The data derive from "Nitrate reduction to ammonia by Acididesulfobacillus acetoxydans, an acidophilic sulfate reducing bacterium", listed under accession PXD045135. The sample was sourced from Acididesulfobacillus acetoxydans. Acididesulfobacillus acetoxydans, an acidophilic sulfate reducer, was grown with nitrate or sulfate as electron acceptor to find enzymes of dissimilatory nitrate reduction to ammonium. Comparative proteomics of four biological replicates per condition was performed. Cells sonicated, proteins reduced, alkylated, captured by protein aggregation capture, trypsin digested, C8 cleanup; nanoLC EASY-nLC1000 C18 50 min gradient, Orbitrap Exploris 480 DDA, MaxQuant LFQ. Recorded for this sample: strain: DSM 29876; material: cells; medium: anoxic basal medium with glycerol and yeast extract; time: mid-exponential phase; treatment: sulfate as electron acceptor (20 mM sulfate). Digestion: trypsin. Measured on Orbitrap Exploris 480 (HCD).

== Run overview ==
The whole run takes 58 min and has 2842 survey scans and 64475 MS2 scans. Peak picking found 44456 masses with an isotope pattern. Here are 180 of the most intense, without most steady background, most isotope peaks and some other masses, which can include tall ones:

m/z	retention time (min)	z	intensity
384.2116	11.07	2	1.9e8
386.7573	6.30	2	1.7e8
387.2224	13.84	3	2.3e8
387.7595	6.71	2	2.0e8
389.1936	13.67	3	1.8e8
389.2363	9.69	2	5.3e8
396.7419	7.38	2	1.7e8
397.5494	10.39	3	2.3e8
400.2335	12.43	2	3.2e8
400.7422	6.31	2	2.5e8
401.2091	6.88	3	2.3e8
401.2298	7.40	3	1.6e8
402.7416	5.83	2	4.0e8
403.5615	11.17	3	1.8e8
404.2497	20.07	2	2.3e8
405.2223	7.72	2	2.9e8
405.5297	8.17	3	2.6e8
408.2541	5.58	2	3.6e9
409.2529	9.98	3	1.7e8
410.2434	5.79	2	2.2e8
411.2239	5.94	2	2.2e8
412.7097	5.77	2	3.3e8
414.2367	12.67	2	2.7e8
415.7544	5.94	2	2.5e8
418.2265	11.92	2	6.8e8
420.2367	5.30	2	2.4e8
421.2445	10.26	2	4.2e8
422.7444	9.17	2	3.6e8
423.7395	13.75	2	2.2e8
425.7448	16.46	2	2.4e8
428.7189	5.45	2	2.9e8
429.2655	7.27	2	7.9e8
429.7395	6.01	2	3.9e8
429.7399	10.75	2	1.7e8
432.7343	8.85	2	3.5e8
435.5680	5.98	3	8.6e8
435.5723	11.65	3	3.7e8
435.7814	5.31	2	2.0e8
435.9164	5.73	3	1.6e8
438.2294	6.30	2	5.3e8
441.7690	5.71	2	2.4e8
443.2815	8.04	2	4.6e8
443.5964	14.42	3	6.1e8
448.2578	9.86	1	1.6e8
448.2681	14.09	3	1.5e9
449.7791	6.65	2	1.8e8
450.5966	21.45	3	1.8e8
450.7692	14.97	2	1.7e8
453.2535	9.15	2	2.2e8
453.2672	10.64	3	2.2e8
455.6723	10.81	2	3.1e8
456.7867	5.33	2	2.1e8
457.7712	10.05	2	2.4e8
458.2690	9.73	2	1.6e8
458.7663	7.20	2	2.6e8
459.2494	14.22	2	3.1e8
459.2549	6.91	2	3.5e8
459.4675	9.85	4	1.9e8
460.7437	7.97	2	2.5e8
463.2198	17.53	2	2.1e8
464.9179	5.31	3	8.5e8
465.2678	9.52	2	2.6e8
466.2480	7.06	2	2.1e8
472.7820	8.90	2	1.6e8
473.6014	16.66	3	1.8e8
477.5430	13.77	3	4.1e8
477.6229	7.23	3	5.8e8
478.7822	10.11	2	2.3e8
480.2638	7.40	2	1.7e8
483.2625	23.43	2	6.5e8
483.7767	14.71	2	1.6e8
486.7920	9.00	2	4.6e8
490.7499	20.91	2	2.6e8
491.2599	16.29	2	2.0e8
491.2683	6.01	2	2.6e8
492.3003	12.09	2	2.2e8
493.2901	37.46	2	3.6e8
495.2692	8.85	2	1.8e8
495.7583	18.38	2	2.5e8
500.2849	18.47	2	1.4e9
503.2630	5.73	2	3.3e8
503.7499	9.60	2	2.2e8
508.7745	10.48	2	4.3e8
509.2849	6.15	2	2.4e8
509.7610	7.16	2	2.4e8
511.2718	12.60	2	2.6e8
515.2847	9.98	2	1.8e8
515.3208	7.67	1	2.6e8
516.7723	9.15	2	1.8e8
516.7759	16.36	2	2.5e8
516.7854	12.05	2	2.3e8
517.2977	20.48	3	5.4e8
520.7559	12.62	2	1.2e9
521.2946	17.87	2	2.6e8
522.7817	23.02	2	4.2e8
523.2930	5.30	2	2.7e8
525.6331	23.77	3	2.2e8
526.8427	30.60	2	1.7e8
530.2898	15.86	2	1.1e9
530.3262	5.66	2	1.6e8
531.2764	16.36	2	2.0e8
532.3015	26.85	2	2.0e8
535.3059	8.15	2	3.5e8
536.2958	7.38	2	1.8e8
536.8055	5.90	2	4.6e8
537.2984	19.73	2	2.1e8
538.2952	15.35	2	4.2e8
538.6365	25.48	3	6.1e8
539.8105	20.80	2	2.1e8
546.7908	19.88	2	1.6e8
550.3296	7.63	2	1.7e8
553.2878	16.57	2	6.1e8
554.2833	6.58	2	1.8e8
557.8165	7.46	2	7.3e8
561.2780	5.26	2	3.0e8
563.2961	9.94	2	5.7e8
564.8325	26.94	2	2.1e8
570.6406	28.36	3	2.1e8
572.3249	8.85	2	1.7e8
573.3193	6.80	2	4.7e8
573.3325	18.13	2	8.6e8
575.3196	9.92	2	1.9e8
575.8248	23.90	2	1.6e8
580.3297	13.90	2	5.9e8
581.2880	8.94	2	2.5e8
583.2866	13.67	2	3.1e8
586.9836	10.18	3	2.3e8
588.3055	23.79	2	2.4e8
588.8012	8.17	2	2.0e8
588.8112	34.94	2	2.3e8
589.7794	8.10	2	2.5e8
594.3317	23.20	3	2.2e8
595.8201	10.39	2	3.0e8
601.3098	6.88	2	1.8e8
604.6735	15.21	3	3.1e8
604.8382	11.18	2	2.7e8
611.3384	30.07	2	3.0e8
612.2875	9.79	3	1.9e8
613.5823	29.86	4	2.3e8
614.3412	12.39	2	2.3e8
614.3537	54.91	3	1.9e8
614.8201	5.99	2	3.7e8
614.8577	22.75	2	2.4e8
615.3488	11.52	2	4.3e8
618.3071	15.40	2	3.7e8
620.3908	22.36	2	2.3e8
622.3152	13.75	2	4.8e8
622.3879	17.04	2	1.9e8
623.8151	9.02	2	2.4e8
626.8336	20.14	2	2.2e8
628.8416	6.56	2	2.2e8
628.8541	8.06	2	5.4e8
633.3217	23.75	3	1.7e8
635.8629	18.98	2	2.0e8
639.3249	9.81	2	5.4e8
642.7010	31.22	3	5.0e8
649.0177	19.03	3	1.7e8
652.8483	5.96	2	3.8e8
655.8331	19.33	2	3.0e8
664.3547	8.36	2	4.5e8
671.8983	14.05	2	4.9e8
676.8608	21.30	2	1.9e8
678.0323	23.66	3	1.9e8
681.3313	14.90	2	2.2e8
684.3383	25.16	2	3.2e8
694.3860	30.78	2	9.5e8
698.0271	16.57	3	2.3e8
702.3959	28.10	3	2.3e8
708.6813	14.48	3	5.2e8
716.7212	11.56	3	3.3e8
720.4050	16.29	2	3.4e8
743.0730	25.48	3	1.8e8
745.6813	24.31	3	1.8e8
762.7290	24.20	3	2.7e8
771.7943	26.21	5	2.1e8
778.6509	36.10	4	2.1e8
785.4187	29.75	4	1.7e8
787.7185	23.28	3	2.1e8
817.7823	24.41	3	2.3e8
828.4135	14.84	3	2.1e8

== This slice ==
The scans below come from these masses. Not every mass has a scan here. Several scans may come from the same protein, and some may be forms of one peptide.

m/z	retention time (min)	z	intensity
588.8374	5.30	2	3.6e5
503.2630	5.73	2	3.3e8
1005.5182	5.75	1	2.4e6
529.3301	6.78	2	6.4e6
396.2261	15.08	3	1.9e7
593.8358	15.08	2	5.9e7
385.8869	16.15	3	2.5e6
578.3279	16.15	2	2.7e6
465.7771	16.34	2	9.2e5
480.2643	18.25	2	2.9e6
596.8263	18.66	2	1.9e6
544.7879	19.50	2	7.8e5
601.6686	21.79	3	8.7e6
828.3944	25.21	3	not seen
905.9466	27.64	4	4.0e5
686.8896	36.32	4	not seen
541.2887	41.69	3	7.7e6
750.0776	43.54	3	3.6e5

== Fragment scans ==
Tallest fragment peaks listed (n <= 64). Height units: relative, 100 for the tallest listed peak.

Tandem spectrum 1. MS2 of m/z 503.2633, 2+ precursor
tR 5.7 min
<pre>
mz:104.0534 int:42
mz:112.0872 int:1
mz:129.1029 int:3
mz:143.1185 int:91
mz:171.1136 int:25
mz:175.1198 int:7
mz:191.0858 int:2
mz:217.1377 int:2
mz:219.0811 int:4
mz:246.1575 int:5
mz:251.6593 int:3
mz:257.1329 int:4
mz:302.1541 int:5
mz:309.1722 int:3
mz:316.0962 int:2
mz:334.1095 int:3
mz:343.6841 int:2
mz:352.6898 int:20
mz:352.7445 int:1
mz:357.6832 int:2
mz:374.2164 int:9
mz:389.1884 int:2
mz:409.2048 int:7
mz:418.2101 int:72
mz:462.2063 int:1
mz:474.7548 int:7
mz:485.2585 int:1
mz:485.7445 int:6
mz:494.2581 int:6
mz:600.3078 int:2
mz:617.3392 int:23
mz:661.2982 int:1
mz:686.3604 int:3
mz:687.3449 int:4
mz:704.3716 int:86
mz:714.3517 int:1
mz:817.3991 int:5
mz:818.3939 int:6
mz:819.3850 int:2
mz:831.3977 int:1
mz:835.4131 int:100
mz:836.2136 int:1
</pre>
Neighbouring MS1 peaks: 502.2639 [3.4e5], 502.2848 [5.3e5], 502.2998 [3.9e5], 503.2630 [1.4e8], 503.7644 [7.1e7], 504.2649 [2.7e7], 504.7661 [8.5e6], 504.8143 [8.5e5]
Explained peaks:
175.1198	y(1) +R
246.1575	y(2) +A
374.2164	y(3) +Q
251.6593	y(4)++ +K
617.3392	y(5) +D
309.1722	y(5)++
704.3716	y(6) +S
352.6898	y(6)++
835.4131	y(7) +M
418.2101	y(7)++
474.7548	y(8)++ +I
171.1136	b(2) +GI
302.1541	b(3) +M
389.1884	b(4) +S
600.3078	y(5)-NH3
686.3604	y(6)-H2O
687.3449	y(6)-NH3
343.6841	y(6)-H2O++
817.3991	y(7)-H2O
818.3939	y(7)-NH3
409.2048	y(7)-H2O++
143.1185	a(2)
494.2581	prec-H2O++
191.0858	internal MS-CO
219.0811	internal MS
316.0962	internal MSD-H2O
334.1095	internal MSD
462.2063	internal MSDK
104.0534	M immonium
112.0872	R-NH3 immonium
Candidate: GIMSDKQAR
Match probability: 0.99

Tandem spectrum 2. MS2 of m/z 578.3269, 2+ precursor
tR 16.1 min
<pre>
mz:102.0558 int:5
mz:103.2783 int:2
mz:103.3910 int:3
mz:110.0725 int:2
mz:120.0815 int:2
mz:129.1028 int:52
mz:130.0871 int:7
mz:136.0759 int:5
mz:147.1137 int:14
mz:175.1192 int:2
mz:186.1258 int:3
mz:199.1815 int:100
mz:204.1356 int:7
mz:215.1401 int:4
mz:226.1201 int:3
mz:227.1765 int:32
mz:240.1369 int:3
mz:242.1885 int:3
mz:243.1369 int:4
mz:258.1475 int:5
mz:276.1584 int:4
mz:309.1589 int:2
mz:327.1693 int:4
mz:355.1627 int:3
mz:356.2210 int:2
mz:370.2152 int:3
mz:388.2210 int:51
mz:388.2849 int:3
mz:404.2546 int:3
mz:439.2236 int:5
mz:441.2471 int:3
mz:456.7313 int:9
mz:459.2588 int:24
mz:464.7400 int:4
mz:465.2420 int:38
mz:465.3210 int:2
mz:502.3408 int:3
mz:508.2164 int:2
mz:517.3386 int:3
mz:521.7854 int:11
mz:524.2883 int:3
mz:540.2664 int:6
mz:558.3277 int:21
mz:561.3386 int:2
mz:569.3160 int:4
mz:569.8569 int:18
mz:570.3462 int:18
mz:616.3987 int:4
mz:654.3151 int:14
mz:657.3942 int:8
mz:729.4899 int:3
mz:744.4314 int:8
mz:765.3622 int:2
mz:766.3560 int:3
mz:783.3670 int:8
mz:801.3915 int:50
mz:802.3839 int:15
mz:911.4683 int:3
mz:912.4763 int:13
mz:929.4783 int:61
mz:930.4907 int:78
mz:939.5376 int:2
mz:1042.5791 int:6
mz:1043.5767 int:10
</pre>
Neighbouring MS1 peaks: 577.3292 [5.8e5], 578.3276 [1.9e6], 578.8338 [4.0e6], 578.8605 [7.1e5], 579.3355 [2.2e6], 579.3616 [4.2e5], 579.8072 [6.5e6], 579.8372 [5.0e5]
Explained peaks:
147.1137	y(1) +K
276.1584	y(2) +E
439.2236	y(3) +Y
540.2664	y(4) +T
654.3151	y(5) +N
801.3915	y(6) +F
929.4783	y(7) +K
465.2420	y(7)++
521.7854	y(8)++ +I
227.1765	b(2) +LI
502.3408	b(4) +KF
129.1028	y(1)-H2O
130.0871	y(1)-NH3
258.1475	y(2)-H2O
783.3670	y(6)-H2O
911.4683	y(7)-H2O
456.7313	y(7)-NH3++
199.1815	a(2)
569.3160	prec-H2O++
242.1885	internal IK
102.0558	E immonium
120.0815	F immonium
136.0759	Y immonium
Candidate: LIKFNTYEK
Match probability: 0.99
Another precursor seems to contribute: LLEGSVVAPGSK, charge 2, m/z 578.83; its peaks: b(3) 356.2210, y(4) 388.2210, y(5) 459.2588, y(6) 558.3277, y(7) 657.3942, y(8) 744.4314, y(10) 930.4907, y(11) 1043.5767

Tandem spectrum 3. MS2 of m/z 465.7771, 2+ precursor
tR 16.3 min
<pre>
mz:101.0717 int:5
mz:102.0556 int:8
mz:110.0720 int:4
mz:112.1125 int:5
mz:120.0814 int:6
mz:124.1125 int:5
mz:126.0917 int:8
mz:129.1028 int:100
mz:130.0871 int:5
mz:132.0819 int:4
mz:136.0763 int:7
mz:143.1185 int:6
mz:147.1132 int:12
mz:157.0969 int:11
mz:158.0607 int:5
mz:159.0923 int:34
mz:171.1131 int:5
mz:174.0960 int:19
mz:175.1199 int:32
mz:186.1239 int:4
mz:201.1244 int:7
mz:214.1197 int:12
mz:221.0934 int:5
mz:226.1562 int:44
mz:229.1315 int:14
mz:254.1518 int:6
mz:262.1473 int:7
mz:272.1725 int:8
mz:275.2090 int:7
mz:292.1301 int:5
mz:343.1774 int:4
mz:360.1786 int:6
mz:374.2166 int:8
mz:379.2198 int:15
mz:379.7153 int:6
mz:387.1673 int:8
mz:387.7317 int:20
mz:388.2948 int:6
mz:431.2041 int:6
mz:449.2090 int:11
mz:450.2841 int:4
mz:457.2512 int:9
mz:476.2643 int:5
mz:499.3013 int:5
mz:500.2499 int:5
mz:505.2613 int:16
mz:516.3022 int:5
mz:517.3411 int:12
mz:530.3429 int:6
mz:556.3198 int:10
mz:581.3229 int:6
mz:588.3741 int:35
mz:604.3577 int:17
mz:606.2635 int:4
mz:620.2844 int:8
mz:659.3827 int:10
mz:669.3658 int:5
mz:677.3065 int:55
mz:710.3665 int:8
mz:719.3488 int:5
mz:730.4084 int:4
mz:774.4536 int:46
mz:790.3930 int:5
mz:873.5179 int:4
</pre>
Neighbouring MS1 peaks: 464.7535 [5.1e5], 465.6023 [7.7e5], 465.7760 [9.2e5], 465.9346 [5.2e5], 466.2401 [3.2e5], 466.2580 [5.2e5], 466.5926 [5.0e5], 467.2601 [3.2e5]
Explained peaks:
147.1132	y(1) +K
275.2090	y(2) +K
388.2948	y(3) +L
517.3411	y(4) +E
588.3741	y(5) +A
774.4536	y(6) +W
387.7317	y(6)++
873.5179	y(7) +V
157.0969	b(2) +GV
343.1774	b(3) +W
130.0871	y(1)-NH3
379.2198	y(6)-NH3++
129.1028	a(2)
387.1673	internal WAE
500.2499	internal WAEL
102.0556	E immonium
159.0923	W immonium
Candidate: GVWAELKK
Match probability: 0.99

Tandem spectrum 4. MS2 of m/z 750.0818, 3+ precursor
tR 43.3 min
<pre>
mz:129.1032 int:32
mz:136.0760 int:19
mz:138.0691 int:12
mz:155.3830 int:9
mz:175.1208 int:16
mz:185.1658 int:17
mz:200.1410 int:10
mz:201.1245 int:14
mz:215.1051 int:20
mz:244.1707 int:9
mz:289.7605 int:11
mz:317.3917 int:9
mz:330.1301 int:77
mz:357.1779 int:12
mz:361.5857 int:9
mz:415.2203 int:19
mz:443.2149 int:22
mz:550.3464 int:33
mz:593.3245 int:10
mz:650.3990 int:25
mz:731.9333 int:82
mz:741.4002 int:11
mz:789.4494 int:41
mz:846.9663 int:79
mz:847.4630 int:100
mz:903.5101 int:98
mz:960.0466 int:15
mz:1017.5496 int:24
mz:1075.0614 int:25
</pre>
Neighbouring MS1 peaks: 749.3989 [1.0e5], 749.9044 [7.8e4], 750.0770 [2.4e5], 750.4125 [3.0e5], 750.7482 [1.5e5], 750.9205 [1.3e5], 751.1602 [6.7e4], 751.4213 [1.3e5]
Explained peaks:
175.1208	y(1) +R
550.3464	y(9)++
650.3990	y(11)++ +SI
731.9333	y(12)++ +Y
789.4494	y(13)++ +D
846.9663	y(14)++ +D
903.5101	y(15)++ +L
960.0466	y(16)++ +I
1017.5496	y(17)++ +D
1075.0614	y(18)++ +D
215.1051	b(2) +VD
330.1301	b(3) +D
443.2149	b(4) +I
415.2203	a(4)
201.1245	internal SI
136.0760	Y immonium
847.4630	y(14)++ isotope
Candidate: VDDILDDYSIPLGQIRFLR
Match probability: 0.90

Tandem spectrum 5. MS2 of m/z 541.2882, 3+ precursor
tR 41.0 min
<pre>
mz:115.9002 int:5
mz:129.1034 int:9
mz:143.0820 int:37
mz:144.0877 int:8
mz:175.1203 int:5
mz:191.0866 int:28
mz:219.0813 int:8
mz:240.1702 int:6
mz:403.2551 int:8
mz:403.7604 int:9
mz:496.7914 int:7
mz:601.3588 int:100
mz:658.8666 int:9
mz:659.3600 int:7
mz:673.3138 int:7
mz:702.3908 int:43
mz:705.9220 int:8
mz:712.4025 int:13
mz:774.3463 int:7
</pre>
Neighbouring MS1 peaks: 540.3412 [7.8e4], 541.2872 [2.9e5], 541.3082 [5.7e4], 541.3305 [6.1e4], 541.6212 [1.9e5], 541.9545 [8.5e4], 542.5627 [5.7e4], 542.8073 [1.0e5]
Explained peaks:
175.1203	y(1) +R
403.2551	y(6)++
601.3588	y(10)++
658.8666	y(11)++ +D
702.3908	y(12)++ +S
219.0813	b(2) +SM
191.0866	a(2)
Candidate: SMSDPIADFLTRIR
Match probability: 0.90

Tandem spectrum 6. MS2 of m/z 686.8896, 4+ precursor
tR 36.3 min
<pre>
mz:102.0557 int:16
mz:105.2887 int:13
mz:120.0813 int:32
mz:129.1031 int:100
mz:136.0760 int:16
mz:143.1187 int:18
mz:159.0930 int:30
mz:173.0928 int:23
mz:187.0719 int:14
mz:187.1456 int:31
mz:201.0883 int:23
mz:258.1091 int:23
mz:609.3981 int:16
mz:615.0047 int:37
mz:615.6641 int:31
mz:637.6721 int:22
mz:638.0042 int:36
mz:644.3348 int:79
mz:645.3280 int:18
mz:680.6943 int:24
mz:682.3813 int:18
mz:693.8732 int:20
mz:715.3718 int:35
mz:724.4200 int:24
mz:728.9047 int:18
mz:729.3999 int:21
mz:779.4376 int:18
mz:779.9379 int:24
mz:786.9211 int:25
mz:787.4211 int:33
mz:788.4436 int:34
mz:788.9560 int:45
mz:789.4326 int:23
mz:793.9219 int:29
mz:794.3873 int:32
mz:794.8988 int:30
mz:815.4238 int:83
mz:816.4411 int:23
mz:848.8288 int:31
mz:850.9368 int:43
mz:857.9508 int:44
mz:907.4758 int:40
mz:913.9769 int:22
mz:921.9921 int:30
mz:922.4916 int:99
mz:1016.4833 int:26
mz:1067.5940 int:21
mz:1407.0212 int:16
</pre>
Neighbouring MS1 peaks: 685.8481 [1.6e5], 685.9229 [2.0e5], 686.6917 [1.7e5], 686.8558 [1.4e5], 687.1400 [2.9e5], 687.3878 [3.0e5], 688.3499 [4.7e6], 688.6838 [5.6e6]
Explained peaks:
609.3981	y(10)++
724.4200	y(12)++ +DD
788.4436	y(13)++ +Q
848.8288	y(22)+++
201.0883	b(2) +AE
258.1091	b(3) +G
129.1031	y(1)-H2O
779.4376	y(13)-H2O++
779.9379	y(13)-NH3++
173.0928	a(2)
682.3813	prec-H2O++++
102.0557	E immonium
136.0760	Y immonium
Candidate: AEGLIKDVETIQDDKQGVIRLYLK
Match probability: 0.60

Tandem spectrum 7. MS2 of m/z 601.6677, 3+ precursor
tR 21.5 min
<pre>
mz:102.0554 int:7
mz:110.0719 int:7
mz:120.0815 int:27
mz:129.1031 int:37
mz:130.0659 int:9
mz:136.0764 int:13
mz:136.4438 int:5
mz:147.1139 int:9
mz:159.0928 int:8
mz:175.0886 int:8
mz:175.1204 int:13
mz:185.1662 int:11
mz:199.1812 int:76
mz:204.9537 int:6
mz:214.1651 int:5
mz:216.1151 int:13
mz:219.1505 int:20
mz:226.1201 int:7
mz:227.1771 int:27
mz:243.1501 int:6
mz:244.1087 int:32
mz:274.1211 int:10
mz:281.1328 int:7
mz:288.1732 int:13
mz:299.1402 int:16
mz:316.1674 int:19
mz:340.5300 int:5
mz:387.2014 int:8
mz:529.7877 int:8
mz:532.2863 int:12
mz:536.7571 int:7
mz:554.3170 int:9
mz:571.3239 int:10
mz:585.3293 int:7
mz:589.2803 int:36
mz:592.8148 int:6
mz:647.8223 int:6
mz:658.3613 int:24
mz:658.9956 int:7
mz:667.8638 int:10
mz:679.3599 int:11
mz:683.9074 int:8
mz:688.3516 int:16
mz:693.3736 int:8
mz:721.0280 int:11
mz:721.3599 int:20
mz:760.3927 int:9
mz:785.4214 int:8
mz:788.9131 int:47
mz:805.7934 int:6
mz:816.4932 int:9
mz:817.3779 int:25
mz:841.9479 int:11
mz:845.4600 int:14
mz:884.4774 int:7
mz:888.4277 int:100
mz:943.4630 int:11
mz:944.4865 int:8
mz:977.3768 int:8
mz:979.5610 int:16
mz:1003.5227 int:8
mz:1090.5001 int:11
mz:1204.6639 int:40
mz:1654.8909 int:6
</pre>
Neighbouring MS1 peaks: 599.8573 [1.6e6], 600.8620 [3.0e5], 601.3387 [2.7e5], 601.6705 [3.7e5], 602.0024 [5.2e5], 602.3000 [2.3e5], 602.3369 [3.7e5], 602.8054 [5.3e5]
Explained peaks:
147.1139	y(1) +K
816.4932	y(8)
979.5610	y(9) +Y
554.3170	y(10)++ +Q
1204.6639	y(11) +P
760.3927	y(13)++ +WE
788.9131	y(14)++ +G
845.4600	y(15)++ +L
227.1771	b(2) +LL
129.1031	y(1)-H2O
658.3613	y(12)-H2O++
199.1812	a(2)
102.0554	E immonium
136.0764	Y immonium
159.0928	W immonium
Candidate: LLGWEPQYAGKDGLKK
Match probability: 0.99

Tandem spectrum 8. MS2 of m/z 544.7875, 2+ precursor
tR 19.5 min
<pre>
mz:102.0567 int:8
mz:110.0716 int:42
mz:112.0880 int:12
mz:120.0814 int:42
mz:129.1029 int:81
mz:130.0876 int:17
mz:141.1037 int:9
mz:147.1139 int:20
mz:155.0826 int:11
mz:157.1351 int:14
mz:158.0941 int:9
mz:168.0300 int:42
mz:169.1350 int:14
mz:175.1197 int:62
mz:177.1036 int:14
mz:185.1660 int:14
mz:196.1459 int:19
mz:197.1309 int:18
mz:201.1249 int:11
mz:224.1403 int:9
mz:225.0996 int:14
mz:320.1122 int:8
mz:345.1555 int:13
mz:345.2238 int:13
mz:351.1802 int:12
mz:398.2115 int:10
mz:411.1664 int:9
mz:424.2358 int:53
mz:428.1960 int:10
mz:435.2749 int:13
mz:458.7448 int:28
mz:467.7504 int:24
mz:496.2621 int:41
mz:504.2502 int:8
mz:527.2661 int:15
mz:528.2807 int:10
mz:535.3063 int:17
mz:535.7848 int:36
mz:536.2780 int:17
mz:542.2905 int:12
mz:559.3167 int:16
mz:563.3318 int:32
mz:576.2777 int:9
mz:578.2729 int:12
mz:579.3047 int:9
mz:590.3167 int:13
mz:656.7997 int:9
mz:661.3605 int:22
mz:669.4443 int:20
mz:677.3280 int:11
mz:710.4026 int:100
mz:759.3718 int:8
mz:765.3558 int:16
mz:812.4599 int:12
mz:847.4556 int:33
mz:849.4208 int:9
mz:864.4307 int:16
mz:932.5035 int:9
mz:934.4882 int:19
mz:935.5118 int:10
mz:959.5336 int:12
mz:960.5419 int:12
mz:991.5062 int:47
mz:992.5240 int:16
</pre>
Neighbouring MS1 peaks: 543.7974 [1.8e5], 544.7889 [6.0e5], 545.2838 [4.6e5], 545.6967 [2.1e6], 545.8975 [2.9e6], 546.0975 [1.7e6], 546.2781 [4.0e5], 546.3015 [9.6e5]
Explained peaks:
175.1197	y(1) +R
435.2749	y(3) +FL
563.3318	y(4) +Q
710.4026	y(5) +F
847.4556	y(6) +H
424.2358	y(6)++
934.4882	y(7) +S
467.7504	y(7)++
991.5062	y(8) +G
496.2621	y(8)++
155.0826	b(2) +PG
158.0941	y(1)-NH3
458.7448	y(7)-H2O++
535.7848	prec-H2O++
536.2780	prec-NH3++
225.0996	internal SH
110.0716	H immonium
112.0880	R-NH3 immonium
120.0814	F immonium
Candidate: PGSHFQFLR
Match probability: 0.99

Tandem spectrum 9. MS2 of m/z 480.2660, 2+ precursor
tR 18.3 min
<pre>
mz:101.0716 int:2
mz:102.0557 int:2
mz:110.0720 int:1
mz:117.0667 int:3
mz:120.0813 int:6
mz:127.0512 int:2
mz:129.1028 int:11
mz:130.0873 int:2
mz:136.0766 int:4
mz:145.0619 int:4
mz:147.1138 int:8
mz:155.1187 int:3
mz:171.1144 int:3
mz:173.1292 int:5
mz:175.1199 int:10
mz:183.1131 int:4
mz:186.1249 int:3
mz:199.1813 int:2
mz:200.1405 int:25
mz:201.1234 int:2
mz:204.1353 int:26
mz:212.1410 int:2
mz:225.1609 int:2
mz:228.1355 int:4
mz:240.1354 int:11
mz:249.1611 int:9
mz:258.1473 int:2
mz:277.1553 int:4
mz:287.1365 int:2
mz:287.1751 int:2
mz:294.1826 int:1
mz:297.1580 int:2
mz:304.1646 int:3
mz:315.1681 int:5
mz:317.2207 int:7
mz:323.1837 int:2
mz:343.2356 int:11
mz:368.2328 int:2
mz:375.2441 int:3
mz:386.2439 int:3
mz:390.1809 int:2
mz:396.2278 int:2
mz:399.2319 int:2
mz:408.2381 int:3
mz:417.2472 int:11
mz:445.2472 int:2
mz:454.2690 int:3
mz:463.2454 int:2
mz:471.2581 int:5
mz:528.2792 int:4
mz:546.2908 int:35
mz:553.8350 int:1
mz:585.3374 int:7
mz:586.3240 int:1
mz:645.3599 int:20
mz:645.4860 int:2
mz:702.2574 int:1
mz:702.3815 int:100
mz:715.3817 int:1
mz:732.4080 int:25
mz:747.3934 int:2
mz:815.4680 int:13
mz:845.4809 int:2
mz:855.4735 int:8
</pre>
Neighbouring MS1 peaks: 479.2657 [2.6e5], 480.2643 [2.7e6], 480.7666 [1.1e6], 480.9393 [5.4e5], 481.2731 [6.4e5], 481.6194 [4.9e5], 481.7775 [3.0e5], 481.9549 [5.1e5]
Explained peaks:
175.1199	y(1) +R
304.1646	y(2) +E
417.2472	y(3) +L
546.2908	y(4) +E
645.3599	y(5) +V
323.1837	y(5)++
702.3815	y(6) +G
815.4680	y(7) +L
408.2381	y(7)++
145.0619	b(2) +GS
258.1473	b(3) +L
315.1681	b(4) +G
287.1365	y(2)-NH3
528.2792	y(4)-H2O
127.0512	b(2)-H2O
240.1354	b(3)-H2O
297.1580	b(4)-H2O
396.2278	b(5)-H2O
117.0667	a(2)
287.1751	a(4)
471.2581	prec-H2O++
171.1144	internal LG
173.1292	internal SL-CO
183.1131	internal SL-H2O
201.1234	internal SL
102.0557	E immonium
Candidate: GSLGVELER
Match probability: 0.99

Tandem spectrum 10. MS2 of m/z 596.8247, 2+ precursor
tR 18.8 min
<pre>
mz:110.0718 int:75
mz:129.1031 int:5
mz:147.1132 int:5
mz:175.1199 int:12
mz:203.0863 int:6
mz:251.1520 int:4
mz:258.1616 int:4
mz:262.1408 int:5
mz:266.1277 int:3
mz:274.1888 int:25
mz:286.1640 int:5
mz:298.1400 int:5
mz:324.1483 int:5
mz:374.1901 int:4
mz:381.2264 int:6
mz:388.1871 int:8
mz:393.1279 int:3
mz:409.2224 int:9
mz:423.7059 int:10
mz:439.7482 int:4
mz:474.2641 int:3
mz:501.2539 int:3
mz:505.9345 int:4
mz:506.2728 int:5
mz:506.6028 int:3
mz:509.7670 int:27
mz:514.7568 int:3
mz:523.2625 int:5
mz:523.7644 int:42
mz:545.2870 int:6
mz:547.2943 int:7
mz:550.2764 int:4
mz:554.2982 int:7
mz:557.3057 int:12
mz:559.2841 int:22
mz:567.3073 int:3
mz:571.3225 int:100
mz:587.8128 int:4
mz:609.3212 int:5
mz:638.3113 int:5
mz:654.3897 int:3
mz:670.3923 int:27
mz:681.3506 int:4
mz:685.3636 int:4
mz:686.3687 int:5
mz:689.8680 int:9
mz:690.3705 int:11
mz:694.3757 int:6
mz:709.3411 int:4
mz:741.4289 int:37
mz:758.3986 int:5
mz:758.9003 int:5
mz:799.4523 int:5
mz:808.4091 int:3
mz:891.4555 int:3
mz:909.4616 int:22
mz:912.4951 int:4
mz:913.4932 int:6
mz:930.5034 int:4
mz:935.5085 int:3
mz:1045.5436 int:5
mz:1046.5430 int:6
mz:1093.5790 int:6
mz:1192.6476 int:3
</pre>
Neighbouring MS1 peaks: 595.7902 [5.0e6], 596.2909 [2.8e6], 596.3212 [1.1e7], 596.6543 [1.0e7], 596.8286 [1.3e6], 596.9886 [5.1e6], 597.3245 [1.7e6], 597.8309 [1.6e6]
Explained peaks:
175.1199	y(1) +R
274.1888	y(2) +V
474.2641	y(4) +AE
571.3225	y(5) +P
670.3923	y(6) +V
741.4289	y(7) +A
439.7482	y(8)++ +H
935.5085	y(9) +G
1093.5790	y(11) +SA
547.2943	y(11)++
523.2625	b(6)
509.7670	b(11)++
554.2982	y(5)-NH3
1192.6476	prec
266.1277	internal AGH
298.1400	internal PAE
110.0718	H immonium
Candidate: VSAGHAVPAEVR
Match probability: 0.90

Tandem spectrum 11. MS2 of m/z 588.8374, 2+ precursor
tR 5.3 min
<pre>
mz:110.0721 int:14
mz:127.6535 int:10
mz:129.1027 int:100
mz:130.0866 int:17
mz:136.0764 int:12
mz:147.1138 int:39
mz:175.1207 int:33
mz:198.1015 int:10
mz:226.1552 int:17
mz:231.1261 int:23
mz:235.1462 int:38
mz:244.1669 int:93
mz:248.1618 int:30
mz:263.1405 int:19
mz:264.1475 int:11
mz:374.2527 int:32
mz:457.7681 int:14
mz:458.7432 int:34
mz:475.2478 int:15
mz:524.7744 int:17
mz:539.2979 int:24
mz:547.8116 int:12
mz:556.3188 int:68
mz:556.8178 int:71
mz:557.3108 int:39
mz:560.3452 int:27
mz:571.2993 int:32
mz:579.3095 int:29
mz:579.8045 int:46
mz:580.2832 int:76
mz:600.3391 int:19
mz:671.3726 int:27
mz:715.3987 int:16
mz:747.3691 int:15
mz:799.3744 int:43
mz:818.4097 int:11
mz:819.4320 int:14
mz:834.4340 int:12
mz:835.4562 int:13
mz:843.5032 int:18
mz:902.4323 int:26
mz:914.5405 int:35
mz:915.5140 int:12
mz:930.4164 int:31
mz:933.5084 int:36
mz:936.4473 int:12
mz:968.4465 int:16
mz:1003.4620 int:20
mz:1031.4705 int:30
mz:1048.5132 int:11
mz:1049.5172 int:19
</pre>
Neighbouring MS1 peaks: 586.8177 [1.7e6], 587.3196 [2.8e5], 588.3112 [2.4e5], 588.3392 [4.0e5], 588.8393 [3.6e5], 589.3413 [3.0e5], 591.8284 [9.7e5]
Explained peaks:
147.1138	y(1) +K
244.1669	y(2) +P
715.3987	y(6)
843.5032	y(7) +K
914.5405	y(8) +A
457.7681	y(8)++
539.2979	y(9)++ +Y
263.1405	b(2) +VY
834.4340	b(7)
933.5084	b(8) +V
129.1027	y(1)-H2O
130.0866	y(1)-NH3
226.1552	y(2)-H2O
915.5140	b(8)-H2O
458.7432	b(8)-NH3++
235.1462	a(2)
136.0764	Y immonium
Candidate: VYAKKDEVPK
Match probability: 0.99

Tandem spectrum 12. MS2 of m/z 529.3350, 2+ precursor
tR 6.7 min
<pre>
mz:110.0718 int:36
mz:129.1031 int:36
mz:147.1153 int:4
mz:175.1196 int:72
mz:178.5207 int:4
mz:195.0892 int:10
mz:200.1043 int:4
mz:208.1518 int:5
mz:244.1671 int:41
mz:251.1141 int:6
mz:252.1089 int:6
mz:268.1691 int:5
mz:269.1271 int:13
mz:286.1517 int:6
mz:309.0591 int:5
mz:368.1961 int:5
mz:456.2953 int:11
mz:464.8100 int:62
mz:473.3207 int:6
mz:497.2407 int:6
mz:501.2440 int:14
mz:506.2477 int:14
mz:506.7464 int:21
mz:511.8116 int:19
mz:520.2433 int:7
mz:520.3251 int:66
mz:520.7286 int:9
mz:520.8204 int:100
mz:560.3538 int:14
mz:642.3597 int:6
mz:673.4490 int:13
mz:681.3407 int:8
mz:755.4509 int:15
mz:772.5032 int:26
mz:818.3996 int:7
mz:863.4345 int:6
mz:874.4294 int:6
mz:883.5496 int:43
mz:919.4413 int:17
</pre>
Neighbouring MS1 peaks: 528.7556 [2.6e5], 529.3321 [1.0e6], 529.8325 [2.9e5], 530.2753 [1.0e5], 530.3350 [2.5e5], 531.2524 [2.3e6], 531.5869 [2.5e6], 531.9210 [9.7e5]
Explained peaks:
175.1196	y(1) +R
473.3207	y(4) +GLK
560.3538	y(5) +S
673.4490	y(6) +I
772.5032	y(7) +V
464.8100	y(8)++ +R
286.1517	b(2) +ER
642.3597	b(6)
755.4509	b(7) +L
883.5496	b(8) +K
456.2953	y(4)-NH3
269.1271	b(2)-NH3
368.1961	b(3)-NH3
520.3251	prec-H2O++
520.8204	prec-NH3++
Candidate: ERVISGLKR
Match probability: 0.90

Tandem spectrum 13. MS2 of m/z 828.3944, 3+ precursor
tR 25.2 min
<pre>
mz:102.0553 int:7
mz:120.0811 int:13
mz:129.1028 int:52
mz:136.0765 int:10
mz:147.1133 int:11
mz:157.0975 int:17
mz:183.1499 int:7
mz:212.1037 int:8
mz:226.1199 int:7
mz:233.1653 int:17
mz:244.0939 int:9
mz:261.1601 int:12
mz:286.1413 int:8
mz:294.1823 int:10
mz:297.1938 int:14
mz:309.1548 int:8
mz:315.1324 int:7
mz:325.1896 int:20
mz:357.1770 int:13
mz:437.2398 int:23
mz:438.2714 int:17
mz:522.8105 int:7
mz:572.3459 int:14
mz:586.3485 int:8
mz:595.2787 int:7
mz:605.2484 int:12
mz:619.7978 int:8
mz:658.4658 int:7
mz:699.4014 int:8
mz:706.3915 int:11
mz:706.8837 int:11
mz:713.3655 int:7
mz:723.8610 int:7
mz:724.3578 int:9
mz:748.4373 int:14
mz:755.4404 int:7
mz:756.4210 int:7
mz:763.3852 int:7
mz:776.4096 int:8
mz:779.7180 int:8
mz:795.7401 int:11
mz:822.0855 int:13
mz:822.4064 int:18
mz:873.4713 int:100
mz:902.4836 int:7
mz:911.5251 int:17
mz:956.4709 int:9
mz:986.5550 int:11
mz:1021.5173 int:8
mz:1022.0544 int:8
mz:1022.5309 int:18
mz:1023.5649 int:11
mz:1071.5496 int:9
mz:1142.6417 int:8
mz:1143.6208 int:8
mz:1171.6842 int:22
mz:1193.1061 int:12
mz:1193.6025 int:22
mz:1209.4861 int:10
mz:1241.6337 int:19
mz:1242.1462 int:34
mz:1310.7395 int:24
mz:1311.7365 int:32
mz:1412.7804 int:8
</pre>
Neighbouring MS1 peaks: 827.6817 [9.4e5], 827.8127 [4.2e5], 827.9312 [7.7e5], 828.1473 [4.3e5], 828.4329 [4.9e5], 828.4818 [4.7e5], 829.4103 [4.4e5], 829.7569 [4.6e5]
Explained peaks:
147.1133	y(1) +K
294.1823	y(2) +F
595.2787	y(5) +GED
1209.4861	y(11)
605.2484	y(11)++
902.4836	b(7)
129.1028	y(1)-H2O
102.0553	E immonium
120.0811	F immonium
136.0765	Y immonium
Candidate: LYDHLFLKENPDDTGEGEDFK with an M+1 precursor
Match probability: 0.80

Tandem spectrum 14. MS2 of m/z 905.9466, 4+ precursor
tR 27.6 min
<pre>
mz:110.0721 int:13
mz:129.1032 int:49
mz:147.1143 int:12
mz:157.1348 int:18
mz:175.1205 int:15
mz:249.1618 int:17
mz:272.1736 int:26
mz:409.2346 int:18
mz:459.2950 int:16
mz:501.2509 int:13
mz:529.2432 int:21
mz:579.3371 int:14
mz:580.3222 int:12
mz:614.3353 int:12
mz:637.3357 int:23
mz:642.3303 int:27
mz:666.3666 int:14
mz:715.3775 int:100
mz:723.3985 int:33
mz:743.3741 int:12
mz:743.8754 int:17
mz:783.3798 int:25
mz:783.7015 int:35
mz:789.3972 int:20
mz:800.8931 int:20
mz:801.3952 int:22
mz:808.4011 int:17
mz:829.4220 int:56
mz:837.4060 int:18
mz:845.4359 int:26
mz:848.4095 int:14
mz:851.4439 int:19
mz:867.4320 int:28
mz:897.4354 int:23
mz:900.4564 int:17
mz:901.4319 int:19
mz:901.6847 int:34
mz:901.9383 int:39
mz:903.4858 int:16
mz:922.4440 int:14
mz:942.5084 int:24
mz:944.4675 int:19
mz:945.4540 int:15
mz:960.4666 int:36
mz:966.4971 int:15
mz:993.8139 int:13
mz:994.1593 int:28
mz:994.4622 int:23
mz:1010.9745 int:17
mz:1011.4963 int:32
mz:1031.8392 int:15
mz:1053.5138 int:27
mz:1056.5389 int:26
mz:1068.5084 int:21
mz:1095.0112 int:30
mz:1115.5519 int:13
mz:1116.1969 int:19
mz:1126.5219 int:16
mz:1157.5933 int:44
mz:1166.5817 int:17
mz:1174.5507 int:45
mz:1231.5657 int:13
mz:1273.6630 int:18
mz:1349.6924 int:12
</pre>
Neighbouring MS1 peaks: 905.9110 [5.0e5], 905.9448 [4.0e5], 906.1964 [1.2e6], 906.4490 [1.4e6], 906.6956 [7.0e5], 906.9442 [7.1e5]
Explained peaks:
175.1205	y(1) +R
715.3775	y(6)
829.4220	y(7) +N
942.5084	y(8) +L
1056.5389	y(9) +N
1157.5933	y(10) +T
867.4320	y(15)++
960.4666	y(17)++ +GE
1010.9745	y(18)++ +T
1068.5084	y(19)++ +D
1174.5507	y(21)++ +PD
1231.5657	y(22)++ +N
993.8139	y(26)+++
529.2432	b(4)
642.3303	b(5) +L
789.3972	b(6) +F
580.3222	b(9)++ +LKE
1273.6630	b(10) +N
637.3357	b(10)++
743.3741	b(12)++ +PD
800.8931	b(13)++ +D
249.1618	a(2)
501.2509	a(4)
614.3353	a(5)
901.4319	prec-H2O++++
901.6847	prec-NH3++++
110.0721	H immonium
743.8754	b(12)++ isotope
801.3952	b(13)++ isotope
901.9383	prec-NH3++++ isotope
Candidate: LYDHLFLKENPDDTGEGEDFKTNLNPNSLER
Match probability: 0.90

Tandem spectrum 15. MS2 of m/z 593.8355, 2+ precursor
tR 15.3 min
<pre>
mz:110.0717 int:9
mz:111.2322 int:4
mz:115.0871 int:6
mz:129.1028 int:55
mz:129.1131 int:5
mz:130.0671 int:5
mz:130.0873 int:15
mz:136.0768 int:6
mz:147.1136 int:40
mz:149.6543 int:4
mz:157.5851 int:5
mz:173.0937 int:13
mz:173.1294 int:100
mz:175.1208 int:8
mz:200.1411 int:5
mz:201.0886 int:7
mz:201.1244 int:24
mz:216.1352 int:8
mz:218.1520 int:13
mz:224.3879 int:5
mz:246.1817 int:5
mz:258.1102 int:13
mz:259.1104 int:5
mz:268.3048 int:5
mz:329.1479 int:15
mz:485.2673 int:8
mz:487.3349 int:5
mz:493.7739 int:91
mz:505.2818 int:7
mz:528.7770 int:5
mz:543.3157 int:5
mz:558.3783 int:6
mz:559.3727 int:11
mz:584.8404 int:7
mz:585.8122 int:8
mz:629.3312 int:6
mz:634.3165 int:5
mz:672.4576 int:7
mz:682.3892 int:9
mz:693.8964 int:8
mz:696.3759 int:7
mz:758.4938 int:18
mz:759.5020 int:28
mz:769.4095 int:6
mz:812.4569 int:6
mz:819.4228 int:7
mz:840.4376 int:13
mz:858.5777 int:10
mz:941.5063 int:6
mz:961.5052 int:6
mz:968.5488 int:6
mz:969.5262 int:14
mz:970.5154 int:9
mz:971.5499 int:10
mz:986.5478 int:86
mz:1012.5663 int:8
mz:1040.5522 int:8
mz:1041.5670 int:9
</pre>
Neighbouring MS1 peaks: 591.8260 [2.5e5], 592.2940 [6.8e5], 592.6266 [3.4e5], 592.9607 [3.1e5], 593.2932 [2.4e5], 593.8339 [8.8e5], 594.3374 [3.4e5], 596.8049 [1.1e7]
Explained peaks:
147.1136	y(1) +K
218.1520	y(2) +A
505.2818	y(4) +TW
986.5478	y(8)
493.7739	y(8)++
543.3157	y(9)++ +V
201.1244	b(2) +TV
682.3892	b(6)
969.5262	b(8) +TW
485.2673	b(8)++
1040.5522	b(9) +A
129.1028	y(1)-H2O
130.0873	y(1)-NH3
200.1411	y(2)-H2O
968.5488	y(8)-H2O
173.1294	a(2)
1012.5663	a(9)
584.8404	prec-H2O++
129.1131	R immonium
Candidate: TVPLRDTWAK
Match probability: 0.99

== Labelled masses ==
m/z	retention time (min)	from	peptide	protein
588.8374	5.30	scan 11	VYAKKDEVPK	rpsH
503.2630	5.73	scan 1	GIMSDKQAR	rpsH
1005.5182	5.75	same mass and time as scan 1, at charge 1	GIMSDKQAR	rpsH
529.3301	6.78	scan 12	ERVISGLKR	rpsH
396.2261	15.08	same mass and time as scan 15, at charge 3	TVPLRDTWAK	glnS
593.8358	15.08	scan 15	TVPLRDTWAK	glnS
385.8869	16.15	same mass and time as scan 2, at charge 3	LIKFNTYEK	Endonuclease, Uma2 (Restriction endonuclease fold) (A0A8S0Y1I0)
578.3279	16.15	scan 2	LIKFNTYEK	Endonuclease, Uma2 (Restriction endonuclease fold) (A0A8S0Y1I0)
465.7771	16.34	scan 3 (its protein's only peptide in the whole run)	GVWAELKK	secE (rests on one peptide)
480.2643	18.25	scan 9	GSLGVELER	Carbon monoxide dehydrogenase accessory protein CooC (A0A8S0X5P8)
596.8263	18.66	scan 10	VSAGHAVPAEVR	glnS
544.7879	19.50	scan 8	PGSHFQFLR	glnS
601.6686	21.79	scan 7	LLGWEPQYAGKDGLKK	NAD dependent epimerase/dehydratase, LLPSF_EDH_00030 family (A0A8S0Y0I8)
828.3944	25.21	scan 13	LYDHLFLKENPDDTGEGEDFK with an M+1 precursor (uncertain)	glnS, if the peptide is right
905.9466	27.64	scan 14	LYDHLFLKENPDDTGEGEDFKTNLNPNSLER	glnS
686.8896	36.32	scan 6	AEGLIKDVETIQDDKQGVIRLYLK (uncertain)	rpsH, if the peptide is right
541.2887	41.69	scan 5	SMSDPIADFLTRIR	rpsH
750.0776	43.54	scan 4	VDDILDDYSIPLGQIRFLR	Carbon monoxide dehydrogenase accessory protein CooC (A0A8S0X5P8)

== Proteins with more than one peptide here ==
- Scans 1, 5, 11 and 12: 4 peptides of Small ribosomal subunit protein uS8 (rpsH, A0A8S0Y202). These scans cover residues 2-15, 71-79, 87-96 and 111-119 of its 132 residues. Scan 6 may belong here too.
- Scans 4 and 9: 2 peptides of Carbon monoxide dehydrogenase accessory protein CooC (DEACI_1306, A0A8S0X5P8). These scans cover residues 83-101 and 235-243 of its 253 residues.
- Scans 8, 10, 14 and 15: 4 peptides of Glutamine--tRNA ligase (glnS, A0A8S0VX68). These scans cover residues 471-513, 528-536 and 557-566 of its 573 residues. Scan 13 may belong here too.